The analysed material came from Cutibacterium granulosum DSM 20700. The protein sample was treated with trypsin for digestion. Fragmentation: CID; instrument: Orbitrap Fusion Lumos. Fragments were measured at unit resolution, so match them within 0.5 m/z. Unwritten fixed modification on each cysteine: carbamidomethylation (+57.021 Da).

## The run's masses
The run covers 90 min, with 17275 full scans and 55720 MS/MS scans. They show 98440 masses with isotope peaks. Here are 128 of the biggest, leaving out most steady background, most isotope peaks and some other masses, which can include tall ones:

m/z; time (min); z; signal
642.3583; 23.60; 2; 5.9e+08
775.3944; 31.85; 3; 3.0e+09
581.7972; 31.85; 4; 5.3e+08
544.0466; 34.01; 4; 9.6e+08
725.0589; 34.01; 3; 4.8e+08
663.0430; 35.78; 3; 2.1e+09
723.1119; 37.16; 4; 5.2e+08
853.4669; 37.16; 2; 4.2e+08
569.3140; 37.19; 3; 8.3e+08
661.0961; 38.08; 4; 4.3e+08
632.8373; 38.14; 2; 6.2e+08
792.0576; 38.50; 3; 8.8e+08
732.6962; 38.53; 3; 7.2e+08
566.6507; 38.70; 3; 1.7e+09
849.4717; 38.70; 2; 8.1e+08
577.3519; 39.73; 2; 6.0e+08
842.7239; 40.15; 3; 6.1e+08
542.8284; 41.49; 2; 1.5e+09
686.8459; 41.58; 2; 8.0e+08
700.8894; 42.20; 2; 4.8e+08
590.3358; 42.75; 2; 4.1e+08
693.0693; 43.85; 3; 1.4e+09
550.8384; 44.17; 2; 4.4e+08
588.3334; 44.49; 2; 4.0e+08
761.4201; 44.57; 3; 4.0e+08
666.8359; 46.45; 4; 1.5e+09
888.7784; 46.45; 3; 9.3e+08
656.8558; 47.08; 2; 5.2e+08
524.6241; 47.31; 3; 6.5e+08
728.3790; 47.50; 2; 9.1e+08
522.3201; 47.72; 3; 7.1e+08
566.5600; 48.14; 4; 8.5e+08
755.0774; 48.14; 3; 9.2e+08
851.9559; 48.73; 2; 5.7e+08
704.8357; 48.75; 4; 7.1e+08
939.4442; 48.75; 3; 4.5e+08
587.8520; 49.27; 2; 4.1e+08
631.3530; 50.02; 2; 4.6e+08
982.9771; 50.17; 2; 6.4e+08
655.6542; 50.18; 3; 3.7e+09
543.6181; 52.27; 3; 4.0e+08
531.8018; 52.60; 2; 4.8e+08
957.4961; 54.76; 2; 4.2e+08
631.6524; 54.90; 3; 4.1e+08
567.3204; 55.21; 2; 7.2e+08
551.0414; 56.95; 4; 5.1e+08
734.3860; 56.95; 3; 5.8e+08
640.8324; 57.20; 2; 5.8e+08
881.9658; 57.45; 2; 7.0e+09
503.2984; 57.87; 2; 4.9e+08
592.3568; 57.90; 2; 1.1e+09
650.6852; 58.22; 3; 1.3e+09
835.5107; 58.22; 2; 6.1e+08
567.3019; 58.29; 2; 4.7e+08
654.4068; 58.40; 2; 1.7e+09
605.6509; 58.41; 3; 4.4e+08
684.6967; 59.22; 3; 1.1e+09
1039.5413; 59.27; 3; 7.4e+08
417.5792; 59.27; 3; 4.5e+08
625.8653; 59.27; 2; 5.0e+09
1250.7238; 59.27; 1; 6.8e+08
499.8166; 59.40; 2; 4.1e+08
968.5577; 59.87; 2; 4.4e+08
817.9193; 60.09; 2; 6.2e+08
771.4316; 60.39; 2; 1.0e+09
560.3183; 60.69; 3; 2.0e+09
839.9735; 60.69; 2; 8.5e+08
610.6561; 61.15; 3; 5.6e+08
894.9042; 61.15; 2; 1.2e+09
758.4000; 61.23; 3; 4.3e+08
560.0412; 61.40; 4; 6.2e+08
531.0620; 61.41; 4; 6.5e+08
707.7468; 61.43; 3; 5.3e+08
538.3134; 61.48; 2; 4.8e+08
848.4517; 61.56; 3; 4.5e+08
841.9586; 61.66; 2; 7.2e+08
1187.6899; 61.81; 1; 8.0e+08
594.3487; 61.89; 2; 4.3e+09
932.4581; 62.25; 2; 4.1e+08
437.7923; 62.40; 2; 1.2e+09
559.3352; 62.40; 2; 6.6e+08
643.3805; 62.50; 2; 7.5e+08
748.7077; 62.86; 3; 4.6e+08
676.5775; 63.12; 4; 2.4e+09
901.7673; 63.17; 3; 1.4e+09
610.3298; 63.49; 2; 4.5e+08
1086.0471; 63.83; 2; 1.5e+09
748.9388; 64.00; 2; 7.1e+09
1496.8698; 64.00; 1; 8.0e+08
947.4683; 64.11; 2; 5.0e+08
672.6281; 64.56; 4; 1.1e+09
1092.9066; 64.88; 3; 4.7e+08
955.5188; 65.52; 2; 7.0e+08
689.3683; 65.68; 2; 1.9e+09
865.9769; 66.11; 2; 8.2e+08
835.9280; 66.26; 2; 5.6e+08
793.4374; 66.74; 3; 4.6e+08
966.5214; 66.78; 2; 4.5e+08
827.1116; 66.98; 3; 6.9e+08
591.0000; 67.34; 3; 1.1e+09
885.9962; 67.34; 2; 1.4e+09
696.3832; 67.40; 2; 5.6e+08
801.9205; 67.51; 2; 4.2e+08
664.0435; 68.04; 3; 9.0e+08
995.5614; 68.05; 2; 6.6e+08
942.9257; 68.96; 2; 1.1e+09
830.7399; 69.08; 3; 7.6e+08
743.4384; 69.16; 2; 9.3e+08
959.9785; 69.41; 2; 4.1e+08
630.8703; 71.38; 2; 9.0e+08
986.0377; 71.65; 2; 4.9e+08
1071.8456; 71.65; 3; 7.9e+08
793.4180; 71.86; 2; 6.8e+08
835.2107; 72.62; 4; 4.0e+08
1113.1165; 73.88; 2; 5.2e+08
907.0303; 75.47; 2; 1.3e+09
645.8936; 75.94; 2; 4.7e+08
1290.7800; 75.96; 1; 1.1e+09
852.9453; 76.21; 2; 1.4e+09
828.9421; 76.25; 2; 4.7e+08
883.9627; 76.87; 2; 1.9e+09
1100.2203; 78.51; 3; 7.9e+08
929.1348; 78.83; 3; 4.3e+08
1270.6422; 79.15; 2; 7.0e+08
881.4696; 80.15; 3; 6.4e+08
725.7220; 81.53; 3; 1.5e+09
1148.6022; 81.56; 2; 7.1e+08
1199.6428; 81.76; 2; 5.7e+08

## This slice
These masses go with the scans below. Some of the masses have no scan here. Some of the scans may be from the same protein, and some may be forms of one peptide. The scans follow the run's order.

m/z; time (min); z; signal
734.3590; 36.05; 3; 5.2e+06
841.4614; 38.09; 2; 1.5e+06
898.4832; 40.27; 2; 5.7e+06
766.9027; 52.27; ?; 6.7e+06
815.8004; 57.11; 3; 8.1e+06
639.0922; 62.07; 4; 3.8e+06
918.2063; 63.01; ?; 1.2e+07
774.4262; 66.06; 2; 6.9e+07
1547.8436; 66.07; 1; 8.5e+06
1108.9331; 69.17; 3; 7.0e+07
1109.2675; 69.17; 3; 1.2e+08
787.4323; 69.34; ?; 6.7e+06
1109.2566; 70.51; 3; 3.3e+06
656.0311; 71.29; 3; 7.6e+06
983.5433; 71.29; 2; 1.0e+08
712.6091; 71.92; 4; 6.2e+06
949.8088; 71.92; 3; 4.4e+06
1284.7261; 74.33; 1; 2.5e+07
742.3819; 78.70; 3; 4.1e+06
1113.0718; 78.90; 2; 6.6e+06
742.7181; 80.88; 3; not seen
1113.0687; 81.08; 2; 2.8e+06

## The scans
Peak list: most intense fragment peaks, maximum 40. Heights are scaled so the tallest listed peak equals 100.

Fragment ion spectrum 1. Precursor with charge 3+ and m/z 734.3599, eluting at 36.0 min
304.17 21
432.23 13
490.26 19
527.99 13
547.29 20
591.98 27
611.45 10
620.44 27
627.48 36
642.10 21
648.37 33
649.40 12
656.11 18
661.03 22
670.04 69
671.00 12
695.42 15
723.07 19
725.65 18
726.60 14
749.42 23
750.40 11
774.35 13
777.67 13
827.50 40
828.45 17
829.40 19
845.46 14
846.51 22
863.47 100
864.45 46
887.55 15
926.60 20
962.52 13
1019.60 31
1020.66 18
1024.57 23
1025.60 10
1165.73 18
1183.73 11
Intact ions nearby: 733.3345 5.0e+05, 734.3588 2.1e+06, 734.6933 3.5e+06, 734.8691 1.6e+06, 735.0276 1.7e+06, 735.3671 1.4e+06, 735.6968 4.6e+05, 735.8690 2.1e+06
Match: not identified

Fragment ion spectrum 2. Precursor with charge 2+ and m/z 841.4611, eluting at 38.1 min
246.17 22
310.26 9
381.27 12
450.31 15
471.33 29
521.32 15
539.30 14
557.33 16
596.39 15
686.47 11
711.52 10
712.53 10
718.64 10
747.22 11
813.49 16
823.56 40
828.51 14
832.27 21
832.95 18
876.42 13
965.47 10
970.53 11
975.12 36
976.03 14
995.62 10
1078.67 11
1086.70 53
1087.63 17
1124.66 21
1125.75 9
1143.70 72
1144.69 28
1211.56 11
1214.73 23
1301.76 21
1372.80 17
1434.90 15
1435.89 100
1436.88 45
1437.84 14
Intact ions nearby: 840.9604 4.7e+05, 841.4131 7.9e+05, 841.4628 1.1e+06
Match: PIVASAGPIQQTTDGVK 90%
Protein: Dihydroorotate dehydrogenase 2 (H641_03812, U1FC64)
Fragment annotation: 246.17 = y2 | 310.26 = b3 | 381.27 = b4 | 450.31 = b5-H2O | 521.32 = b6-H2O | 539.30 = b6 | 596.39 = b7 | 876.42 = y8 | 1086.70 = y10 | 1087.63 = y10 iso1 | 1143.70 = y11 | 1144.69 = y11 iso1 | 1214.73 = y12 | 1301.76 = y13 | 1372.80 = y14

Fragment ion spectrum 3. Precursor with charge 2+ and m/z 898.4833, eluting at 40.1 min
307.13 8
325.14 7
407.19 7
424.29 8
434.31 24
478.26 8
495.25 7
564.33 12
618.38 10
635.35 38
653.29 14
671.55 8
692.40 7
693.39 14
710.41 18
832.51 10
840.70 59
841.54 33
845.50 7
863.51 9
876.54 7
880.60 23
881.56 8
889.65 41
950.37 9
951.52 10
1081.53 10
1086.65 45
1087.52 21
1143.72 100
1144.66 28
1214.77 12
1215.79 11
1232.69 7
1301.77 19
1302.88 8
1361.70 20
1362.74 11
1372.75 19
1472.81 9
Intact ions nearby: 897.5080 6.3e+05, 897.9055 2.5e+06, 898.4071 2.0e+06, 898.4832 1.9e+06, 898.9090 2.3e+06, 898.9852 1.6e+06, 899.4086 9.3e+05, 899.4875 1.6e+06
Compared with scan 2, the neutral mass is about 114.04 Da heavier. The peaks in common include scan 2's y8, y10, y11, y12, y13 and y14. Shifted by that mass: that scan's b3 to 424.29 (b4 here), b6 to 653.29 (b7 here), b7 to 710.41 (b8 here).
Match: NPIVASAGPIQQTTDGVK 90%
Protein: Dihydroorotate dehydrogenase 2 (H641_03812, U1FC64)
Fragment annotation: 307.13 = b3-H2O | 325.14 = b3 | 407.19 = b4-NH3 | 424.29 = b4 | 478.26 = b5-NH3 | 564.33 = b6-H2O | 635.35 = b7-H2O | 653.29 = b7 | 692.40 = b8-H2O | 693.39 = b8-NH3 | 710.41 = b8 | 832.51 = y17-H2O 2+ | 876.54 = y8 | 889.65 = precursor-H2O 2+ | 1086.65 = y10 | 1087.52 = y10 iso1 | 1143.72 = y11 | 1144.66 = y11 iso1 | 1214.77 = y12 | 1215.79 = y12 iso1 | 1301.77 = y13 | 1302.88 = y13 iso1 | 1361.70 = b14-NH3 | 1362.74 = b14-NH3 iso1 | 1372.75 = y14

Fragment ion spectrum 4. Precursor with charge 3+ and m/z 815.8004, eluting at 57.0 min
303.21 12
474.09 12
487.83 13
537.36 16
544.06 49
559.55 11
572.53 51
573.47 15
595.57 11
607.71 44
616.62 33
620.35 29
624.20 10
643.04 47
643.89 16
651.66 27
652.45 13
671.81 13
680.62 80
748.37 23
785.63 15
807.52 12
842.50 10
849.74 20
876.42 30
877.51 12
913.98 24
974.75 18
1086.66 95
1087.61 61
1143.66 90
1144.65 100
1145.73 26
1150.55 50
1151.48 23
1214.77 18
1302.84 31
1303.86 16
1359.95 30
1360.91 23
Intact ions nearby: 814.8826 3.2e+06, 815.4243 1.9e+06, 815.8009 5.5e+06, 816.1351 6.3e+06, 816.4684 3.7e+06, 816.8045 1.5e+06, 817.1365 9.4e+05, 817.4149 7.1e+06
Against scan 3, this peptide measures about 649.43 Da heavier. The peaks in common include that scan's y8, y10, y11 and y12. Moved by the same mass: scan 3's b3 to 974.75 (b9 here), b7 to 1302.84 (b13 here), b8 to 1359.95 (b14 here).
Match: LGLPLRNPIVASAGPIQQTTDGVK 90%
Protein: Dihydroorotate dehydrogenase 2 (H641_03812, U1FC64)
Fragment annotation: 303.21 = y3 | 487.83 = b9 2+ | 537.36 = b10 2+ | 544.06 = y10 2+ | 572.53 = y11 2+ | 607.71 = y12 2+ or b12-H2O 2+ | 616.62 = b12 2+ | 620.35 = y6 | 651.66 = y13 2+ or y19 3+ | 680.62 = b14 2+ | 748.37 = y7 | 785.63 = b16 2+ | 849.74 = b17 2+ | 876.42 = y8 | 877.51 = y8 iso1 | 913.98 = b18 2+ | 974.75 = b9 | 1086.66 = y10 | 1087.61 = y10 iso1 | 1143.66 = y11 | 1144.65 = b11 | 1145.73 = b11 iso1 | 1150.55 = b23 2+ | 1214.77 = y12 | 1302.84 = b13 | 1303.86 = b13 iso1 | 1359.95 = b14 | 1360.91 = b14 iso1

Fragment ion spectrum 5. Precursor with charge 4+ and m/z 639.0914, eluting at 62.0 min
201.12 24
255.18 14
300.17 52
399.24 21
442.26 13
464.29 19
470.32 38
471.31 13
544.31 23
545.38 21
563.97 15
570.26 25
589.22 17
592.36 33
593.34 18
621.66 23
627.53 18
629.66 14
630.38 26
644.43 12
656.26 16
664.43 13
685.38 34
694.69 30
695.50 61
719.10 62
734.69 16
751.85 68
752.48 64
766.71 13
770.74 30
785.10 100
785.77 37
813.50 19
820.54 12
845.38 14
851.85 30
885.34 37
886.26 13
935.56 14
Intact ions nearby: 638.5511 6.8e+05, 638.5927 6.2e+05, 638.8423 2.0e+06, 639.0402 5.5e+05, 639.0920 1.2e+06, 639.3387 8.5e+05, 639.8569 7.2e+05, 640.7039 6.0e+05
Match: not identified

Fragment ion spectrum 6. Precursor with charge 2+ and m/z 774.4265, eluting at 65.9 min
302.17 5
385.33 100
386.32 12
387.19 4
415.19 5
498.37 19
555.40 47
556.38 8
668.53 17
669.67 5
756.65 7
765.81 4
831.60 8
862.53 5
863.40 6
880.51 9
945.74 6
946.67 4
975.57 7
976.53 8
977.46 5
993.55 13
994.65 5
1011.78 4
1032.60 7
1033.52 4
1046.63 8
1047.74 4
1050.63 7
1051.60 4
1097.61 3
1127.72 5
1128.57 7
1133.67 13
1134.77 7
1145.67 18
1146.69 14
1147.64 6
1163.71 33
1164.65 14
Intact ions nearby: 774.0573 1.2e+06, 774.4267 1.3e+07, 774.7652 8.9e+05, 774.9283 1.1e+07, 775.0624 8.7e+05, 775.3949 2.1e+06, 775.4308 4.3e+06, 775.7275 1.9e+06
Match: SVDLSTNYLGLPLR 99%
Protein: Dihydroorotate dehydrogenase 2 (H641_03812, U1FC64)
Fragment annotation: 302.17 = b3 | 385.33 = y3 | 386.32 = y3 iso1 | 415.19 = b4 | 498.37 = y4 | 555.40 = y5 | 556.38 = y5 iso1 | 668.53 = y6 | 669.67 = y6 iso1 | 831.60 = y7 | 862.53 = b8-H2O | 863.40 = b8-NH3 | 880.51 = b8 | 945.74 = y8 | 946.67 = y8 iso1 | 975.57 = b9-H2O | 976.53 = b9-NH3 | 977.46 = b9-NH3 iso1 | 993.55 = b9 | 994.65 = b9 iso1 | 1032.60 = b10-H2O | 1046.63 = y9 | 1047.74 = y9 iso1 | 1050.63 = b10 | 1051.60 = b10 iso1 | 1133.67 = y10 | 1134.77 = y10 iso1 | 1145.67 = b11-H2O | 1146.69 = b11-H2O iso1 | 1163.71 = b11 | 1164.65 = b11 iso1

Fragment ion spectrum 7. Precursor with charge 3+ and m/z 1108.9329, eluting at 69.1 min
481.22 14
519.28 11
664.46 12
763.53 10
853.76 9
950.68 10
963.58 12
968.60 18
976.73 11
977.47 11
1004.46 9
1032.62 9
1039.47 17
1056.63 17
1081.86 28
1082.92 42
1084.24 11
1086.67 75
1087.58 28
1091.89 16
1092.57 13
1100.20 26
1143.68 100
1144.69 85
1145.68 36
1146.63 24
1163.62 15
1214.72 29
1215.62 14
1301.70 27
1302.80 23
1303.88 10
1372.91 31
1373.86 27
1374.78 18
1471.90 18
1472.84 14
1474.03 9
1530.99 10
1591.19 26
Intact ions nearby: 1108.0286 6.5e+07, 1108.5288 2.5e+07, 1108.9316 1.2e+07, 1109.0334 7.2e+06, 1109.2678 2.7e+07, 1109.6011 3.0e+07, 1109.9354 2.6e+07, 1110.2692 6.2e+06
Compared with scan 4, the neutral mass is about 879.40 Da heavier. Recurring here: that scan's y10, y11 and y12. Moved by the same mass, divided by the ion's charge: that scan's b10 2+ to 977.47 (b18 2+ here).
Match: SVDLSTNYLGLPLRNPIVASAGPIQQTTDGVK 90%
Protein: Dihydroorotate dehydrogenase 2 (H641_03812, U1FC64)
Fragment annotation: 519.28 = y5 | 976.73 = y19 2+ | 977.47 = b18 2+ | 1032.62 = b10-H2O | 1081.86 = y21 2+ | 1082.92 = b21-H2O 2+ | 1086.67 = y10 | 1087.58 = y10 iso1 | 1091.89 = b21 2+ | 1143.68 = y11 | 1144.69 = y11 iso1 | 1163.62 = b11 | 1214.72 = y12 | 1215.62 = y12 iso1 | 1301.70 = y13 | 1302.80 = y13 iso1 | 1372.91 = y14 | 1471.90 = y15 | 1472.84 = y15 iso1

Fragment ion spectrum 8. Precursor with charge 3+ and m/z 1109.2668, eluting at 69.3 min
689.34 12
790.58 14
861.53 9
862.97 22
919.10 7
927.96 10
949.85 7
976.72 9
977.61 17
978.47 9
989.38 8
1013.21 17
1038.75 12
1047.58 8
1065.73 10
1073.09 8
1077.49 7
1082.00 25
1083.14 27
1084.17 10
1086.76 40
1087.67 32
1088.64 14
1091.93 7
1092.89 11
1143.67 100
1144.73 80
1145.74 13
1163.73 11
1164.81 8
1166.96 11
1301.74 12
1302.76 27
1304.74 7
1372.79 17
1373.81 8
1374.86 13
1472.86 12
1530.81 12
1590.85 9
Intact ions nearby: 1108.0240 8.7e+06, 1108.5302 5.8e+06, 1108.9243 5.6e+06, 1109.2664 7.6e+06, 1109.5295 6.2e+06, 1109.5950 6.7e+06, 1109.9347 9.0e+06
Match: SVDLSTNYLGLPLR(+0.98)NPIVASAGPIQQTTDGVK 15%; SVDLSTNYLGLPLRN(+0.98)PIVASAGPIQQTTDGVK 15%; SVDLSTN(+0.98)YLGLPLRNPIVASAGPIQQTTDGVK 5%
Protein: Dihydroorotate dehydrogenase 2 (H641_03812, U1FC64), if the peptide is right
Fragment annotation, assuming the first: 919.10 = b17-H2O 2+ | 927.96 = b17 2+ | 1013.21 = b19 2+ | 1047.58 = b20-H2O 2+ or y30 3+ | 1073.09 = y21-H2O 2+ | 1082.00 = y21 2+ | 1083.14 = b21-H2O 2+ | 1086.76 = y10 | 1087.67 = y10 iso1 | 1143.67 = y11 | 1144.73 = y11 iso1 | 1163.73 = b11 | 1164.81 = b11 iso1 | 1301.74 = y13 | 1372.79 = y14 | 1373.81 = b13 | 1530.81 = b14

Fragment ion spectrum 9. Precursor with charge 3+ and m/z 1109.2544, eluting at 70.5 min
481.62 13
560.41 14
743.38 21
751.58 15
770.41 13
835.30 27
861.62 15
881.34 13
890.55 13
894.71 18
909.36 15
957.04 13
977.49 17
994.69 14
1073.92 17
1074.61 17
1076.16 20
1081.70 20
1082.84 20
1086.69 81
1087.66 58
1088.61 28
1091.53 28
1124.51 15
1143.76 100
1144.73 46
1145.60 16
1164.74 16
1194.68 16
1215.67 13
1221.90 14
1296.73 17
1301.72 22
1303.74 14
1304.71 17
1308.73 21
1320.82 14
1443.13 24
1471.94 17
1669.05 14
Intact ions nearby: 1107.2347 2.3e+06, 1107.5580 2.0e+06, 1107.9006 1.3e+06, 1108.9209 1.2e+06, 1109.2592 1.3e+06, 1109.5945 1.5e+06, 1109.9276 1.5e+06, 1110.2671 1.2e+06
Against scan 7, this peptide measures about 0.96 Da heavier. Shared peaks include that scan's y10, y11, y13, y15 and y21 2+.
Match: SVDLSTN(+0.98)YLGLPLRNPIVASAGPIQQTTDGVK 75%
Protein: Dihydroorotate dehydrogenase 2 (H641_03812, U1FC64), if the peptide is right
Fragment annotation: 977.49 = b9-NH3 or b18 2+ | 994.69 = b9 | 1081.70 = y21 2+ | 1086.69 = y10 | 1087.66 = y10 iso1 | 1143.76 = y11 | 1144.73 = y11 iso1 | 1164.74 = b11 | 1301.72 = y13 | 1304.71 = y25 2+ | 1471.94 = y15

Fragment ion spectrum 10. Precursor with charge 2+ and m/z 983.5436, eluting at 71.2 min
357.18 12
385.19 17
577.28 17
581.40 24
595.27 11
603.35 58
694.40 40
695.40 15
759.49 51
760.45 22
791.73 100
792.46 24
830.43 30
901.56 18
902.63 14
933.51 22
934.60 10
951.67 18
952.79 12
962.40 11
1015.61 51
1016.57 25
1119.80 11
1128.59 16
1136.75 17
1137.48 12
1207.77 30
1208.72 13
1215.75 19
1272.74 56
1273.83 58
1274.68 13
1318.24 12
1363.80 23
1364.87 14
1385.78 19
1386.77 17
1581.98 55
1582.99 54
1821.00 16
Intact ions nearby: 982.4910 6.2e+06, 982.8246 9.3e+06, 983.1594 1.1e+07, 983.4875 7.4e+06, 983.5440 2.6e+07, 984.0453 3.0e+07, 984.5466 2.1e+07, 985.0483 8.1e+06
Match: AVDVPVIGSLNAAGVGNWVK 99%
Protein: Dihydroorotate dehydrogenase 2 (H641_03812, U1FC64)
Fragment annotation: 357.18 = a4 | 385.19 = b4 | 581.40 = b6 | 603.35 = y5 | 694.40 = b7 | 695.40 = b7 iso1 | 759.49 = y7 | 760.45 = y7 iso1 | 791.73 = y16 2+ | 830.43 = y8 | 901.56 = y9 | 933.51 = b10-H2O | 934.60 = b10-H2O iso1 | 951.67 = b10 | 952.79 = b10 iso1 | 1015.61 = y10 | 1016.57 = y10 iso1 | 1128.59 = y11 | 1136.75 = b12 | 1207.77 = b13 | 1208.72 = b13 iso1 | 1215.75 = y12 | 1272.74 = y13 | 1363.80 = b15 | 1364.87 = b15 iso1 | 1385.78 = y14 | 1386.77 = y14 iso1 | 1581.98 = y16 | 1582.99 = y16 iso1

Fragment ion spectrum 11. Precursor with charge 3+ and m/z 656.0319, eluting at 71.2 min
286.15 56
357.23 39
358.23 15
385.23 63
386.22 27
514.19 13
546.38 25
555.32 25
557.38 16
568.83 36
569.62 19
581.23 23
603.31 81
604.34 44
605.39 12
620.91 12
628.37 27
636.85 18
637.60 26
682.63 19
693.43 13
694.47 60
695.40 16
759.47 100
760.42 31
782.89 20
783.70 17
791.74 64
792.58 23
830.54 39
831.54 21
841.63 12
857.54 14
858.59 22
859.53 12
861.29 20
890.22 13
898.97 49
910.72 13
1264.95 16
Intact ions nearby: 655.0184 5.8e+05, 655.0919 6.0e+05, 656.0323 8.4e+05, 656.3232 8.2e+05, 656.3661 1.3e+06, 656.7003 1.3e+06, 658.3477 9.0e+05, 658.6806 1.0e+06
The same neutral mass as scan 10, at another charge and at about the same time. Recurring here: scan 10's b4, b6, b7, y5, y7, y8 and y16 2+.
Match: AVDVPVIGSLNAAGVGNWVK 99%
Protein: Dihydroorotate dehydrogenase 2 (H641_03812, U1FC64)
Fragment annotation: 286.15 = b3 | 357.23 = a4 | 385.23 = b4 | 546.38 = y4 | 568.83 = b12 2+ | 581.23 = b6 | 603.31 = y5 | 636.85 = y13 2+ | 682.63 = b15 2+ | 693.43 = y14 2+ | 694.47 = b7 | 695.40 = b7 iso1 | 759.47 = y7 | 760.42 = y7 iso1 | 791.74 = y16 2+ | 830.54 = y8 | 831.54 = y8 iso1 | 861.29 = b18 2+ | 898.97 = y18 2+ | 910.72 = b19 2+

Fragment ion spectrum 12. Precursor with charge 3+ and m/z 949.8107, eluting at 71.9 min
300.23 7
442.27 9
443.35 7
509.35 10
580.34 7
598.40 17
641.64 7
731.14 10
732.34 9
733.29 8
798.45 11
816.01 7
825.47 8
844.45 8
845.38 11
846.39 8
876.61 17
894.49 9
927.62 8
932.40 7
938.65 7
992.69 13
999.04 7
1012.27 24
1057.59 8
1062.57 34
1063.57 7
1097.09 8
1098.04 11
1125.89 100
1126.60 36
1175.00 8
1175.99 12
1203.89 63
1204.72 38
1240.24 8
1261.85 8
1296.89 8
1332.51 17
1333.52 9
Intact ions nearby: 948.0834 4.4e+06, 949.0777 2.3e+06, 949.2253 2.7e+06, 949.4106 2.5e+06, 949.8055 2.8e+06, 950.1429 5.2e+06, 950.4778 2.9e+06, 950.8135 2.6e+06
Match: ALADAGVGAVVMYSLFEEQVRHEEAR 90%
Protein: Dihydroorotate dehydrogenase 2 (H641_03812, U1FC64)
Fragment annotation: 442.27 = b5 | 580.34 = b7-H2O | 598.40 = b7 | 825.47 = b10 | 1012.27 = y16 2+ | 1097.09 = y18 2+ | 1125.89 = y19 2+ | 1175.00 = y20 2+ | 1203.89 = y21 2+ | 1296.89 = y23 2+ | 1332.51 = y24 2+

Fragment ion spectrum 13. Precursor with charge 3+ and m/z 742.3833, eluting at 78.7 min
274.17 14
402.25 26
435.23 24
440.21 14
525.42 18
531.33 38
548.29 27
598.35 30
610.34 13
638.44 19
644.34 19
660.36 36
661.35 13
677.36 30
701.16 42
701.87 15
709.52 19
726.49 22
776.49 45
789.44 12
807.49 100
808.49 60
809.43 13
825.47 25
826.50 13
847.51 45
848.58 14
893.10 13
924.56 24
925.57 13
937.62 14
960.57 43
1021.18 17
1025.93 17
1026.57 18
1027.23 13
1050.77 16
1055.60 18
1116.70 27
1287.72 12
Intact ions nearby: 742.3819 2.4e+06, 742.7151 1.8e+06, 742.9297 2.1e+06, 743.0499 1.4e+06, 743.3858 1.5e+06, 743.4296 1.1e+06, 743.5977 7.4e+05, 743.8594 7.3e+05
Against scan 12, this peptide measures about 622.28 Da lighter. Recurring here: that scan's b7 and b10. Shifted by that mass, divided by the ion's charge: scan 12's y16 2+ to 701.16 (y11 2+ here), y24 2+ to 1021.18 (y19 2+ here).
Match: ALADAGVGAVVMYSLFEEQVR 99%
Protein: Dihydroorotate dehydrogenase 2 (H641_03812, U1FC64)
Fragment annotation: 274.17 = y2 | 402.25 = y3 | 531.33 = y4 | 598.35 = b7 | 644.34 = b14-H2O 2+ | 660.36 = y5 | 661.35 = y5 iso1 | 701.16 = y11 2+ | 726.49 = b9 | 789.44 = y6-H2O | 807.49 = y6 | 808.49 = y6 iso1 | 825.47 = b10 | 826.50 = b10 iso1 | 924.56 = b11 | 925.57 = b11 iso1 | 1021.18 = y19 2+ | 1025.93 = b20 2+ | 1055.60 = b12 | 1287.72 = b14-H2O

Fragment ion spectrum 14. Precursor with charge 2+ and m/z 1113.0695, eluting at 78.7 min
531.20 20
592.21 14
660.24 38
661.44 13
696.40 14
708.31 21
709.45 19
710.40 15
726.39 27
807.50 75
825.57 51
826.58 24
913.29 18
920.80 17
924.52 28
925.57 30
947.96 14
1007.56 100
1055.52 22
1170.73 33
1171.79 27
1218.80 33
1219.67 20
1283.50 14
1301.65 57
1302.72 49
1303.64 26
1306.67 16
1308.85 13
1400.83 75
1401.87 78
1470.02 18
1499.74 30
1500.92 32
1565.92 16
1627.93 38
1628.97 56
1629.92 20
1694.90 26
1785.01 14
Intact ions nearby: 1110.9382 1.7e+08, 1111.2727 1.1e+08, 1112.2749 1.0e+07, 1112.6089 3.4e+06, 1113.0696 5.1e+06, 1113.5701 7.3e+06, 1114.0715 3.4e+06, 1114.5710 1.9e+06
The same neutral mass as scan 13, at another charge and at about the same time. Shared peaks include that scan's b9, b10, b11, b12, y4, y5 and y6.
Match: ALADAGVGAVVMYSLFEEQVR 99%
Protein: Dihydroorotate dehydrogenase 2 (H641_03812, U1FC64)
Fragment annotation: 531.20 = y4 | 660.24 = y5 | 661.44 = y5 iso1 | 708.31 = b9-H2O | 726.39 = b9 | 807.50 = y6 | 825.57 = b10 | 826.58 = b10 iso1 | 920.80 = y7 | 924.52 = b11 | 1007.56 = y8 | 1055.52 = b12 | 1170.73 = y9 | 1171.79 = y9 iso1 | 1218.80 = b13 | 1219.67 = b13 iso1 | 1301.65 = y10 | 1302.72 = y10 iso1 | 1400.83 = y11 | 1401.87 = y11 iso1 | 1499.74 = y12 | 1500.92 = y12 iso1 | 1565.92 = b16 | 1627.93 = y14 | 1694.90 = b17

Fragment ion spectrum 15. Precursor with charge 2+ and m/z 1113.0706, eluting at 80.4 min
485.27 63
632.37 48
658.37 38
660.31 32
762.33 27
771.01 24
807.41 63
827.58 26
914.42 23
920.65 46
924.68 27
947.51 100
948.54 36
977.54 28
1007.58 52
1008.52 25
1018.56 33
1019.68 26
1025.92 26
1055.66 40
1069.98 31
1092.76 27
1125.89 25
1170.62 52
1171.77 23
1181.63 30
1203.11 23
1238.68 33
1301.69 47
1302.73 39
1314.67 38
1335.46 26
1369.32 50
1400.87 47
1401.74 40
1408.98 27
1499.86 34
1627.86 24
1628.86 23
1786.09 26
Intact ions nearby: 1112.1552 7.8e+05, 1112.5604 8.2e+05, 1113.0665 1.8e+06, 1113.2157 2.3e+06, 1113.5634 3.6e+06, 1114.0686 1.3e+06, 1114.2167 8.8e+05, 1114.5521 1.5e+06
The same neutral mass as scan 13, in a different charge state, but 2 min later. Recurring here: that scan's b11, b12, y5 and y6.
Match: ALADAGVGAVVMYSLFEEQVR 90%
Protein: Dihydroorotate dehydrogenase 2 (H641_03812, U1FC64)
Fragment annotation: 660.31 = y5 | 807.41 = y6 | 920.65 = y7 | 924.68 = b11 | 1007.58 = y8 | 1008.52 = y8 iso1 | 1055.66 = b12 | 1170.62 = y9 | 1171.77 = y9 iso1 | 1301.69 = y10 | 1302.73 = y10 iso1 | 1400.87 = y11 | 1401.74 = y11 iso1 | 1499.86 = y12 | 1627.86 = y14 | 1628.86 = y14 iso1

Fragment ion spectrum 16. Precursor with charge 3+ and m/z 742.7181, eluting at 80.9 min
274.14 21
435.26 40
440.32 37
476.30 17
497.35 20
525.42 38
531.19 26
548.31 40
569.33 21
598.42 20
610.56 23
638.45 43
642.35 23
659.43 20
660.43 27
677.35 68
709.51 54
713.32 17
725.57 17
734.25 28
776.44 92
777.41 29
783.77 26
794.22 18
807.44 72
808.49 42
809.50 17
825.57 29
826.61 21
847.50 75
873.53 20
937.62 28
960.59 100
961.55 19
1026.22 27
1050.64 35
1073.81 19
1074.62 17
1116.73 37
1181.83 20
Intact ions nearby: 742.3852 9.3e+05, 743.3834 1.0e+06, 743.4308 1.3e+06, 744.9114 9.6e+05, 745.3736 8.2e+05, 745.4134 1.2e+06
Match: ALADAGVGAVVMYSLFEEQVR selected as M+1 90%
Protein: Dihydroorotate dehydrogenase 2 (H641_03812, U1FC64)
Fragment annotation: 274.14 = y2 | 531.19 = y4 | 598.42 = b7 | 642.35 = y5-H2O or y10-H2O 2+ | 660.43 = y5 | 783.77 = b16 2+ | 807.44 = y6 | 808.49 = y6 iso1 | 825.57 = b10 | 1026.22 = b20 2+

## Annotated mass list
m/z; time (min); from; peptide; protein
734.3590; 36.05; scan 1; unassigned; -
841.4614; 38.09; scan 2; PIVASAGPIQQTTDGVK; Dihydroorotate dehydrogenase 2 (U1FC64)
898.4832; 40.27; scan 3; NPIVASAGPIQQTTDGVK; Dihydroorotate dehydrogenase 2 (U1FC64)
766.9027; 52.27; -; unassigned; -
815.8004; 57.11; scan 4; LGLPLRNPIVASAGPIQQTTDGVK; Dihydroorotate dehydrogenase 2 (U1FC64)
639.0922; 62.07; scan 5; unassigned; -
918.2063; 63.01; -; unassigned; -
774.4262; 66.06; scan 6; SVDLSTNYLGLPLR; Dihydroorotate dehydrogenase 2 (U1FC64)
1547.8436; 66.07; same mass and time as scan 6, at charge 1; SVDLSTNYLGLPLR; Dihydroorotate dehydrogenase 2 (U1FC64)
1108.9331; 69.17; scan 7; SVDLSTNYLGLPLRNPIVASAGPIQQTTDGVK; Dihydroorotate dehydrogenase 2 (U1FC64)
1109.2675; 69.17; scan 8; SVDLSTNYLGLPLR(+0.98)NPIVASAGPIQQTTDGVK (only a guess); Dihydroorotate dehydrogenase 2 (U1FC64), if the peptide is right
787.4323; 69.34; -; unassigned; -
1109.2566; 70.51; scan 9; SVDLSTN(+0.98)YLGLPLRNPIVASAGPIQQTTDGVK (uncertain); Dihydroorotate dehydrogenase 2 (U1FC64), if the peptide is right
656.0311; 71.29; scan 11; AVDVPVIGSLNAAGVGNWVK; Dihydroorotate dehydrogenase 2 (U1FC64)
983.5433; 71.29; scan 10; AVDVPVIGSLNAAGVGNWVK; Dihydroorotate dehydrogenase 2 (U1FC64)
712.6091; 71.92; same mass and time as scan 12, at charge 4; ALADAGVGAVVMYSLFEEQVRHEEAR; Dihydroorotate dehydrogenase 2 (U1FC64)
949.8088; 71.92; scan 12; ALADAGVGAVVMYSLFEEQVRHEEAR; Dihydroorotate dehydrogenase 2 (U1FC64)
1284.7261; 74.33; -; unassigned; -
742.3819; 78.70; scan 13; ALADAGVGAVVMYSLFEEQVR; Dihydroorotate dehydrogenase 2 (U1FC64)
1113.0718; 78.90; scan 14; ALADAGVGAVVMYSLFEEQVR; Dihydroorotate dehydrogenase 2 (U1FC64)
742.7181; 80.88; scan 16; ALADAGVGAVVMYSLFEEQVR selected as M+1; Dihydroorotate dehydrogenase 2 (U1FC64)
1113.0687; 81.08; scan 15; ALADAGVGAVVMYSLFEEQVR; Dihydroorotate dehydrogenase 2 (U1FC64)

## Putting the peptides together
- Scans 2, 3, 4, 6, 7, 10, 11, 12, 13, 14, 15 and 16: 8 peptides of Dihydroorotate dehydrogenase 2 (H641_03812, U1FC64). These scans cover residues 2-59 and 102-121 of its 337 residues. Scans 8 and 9 may belong here too.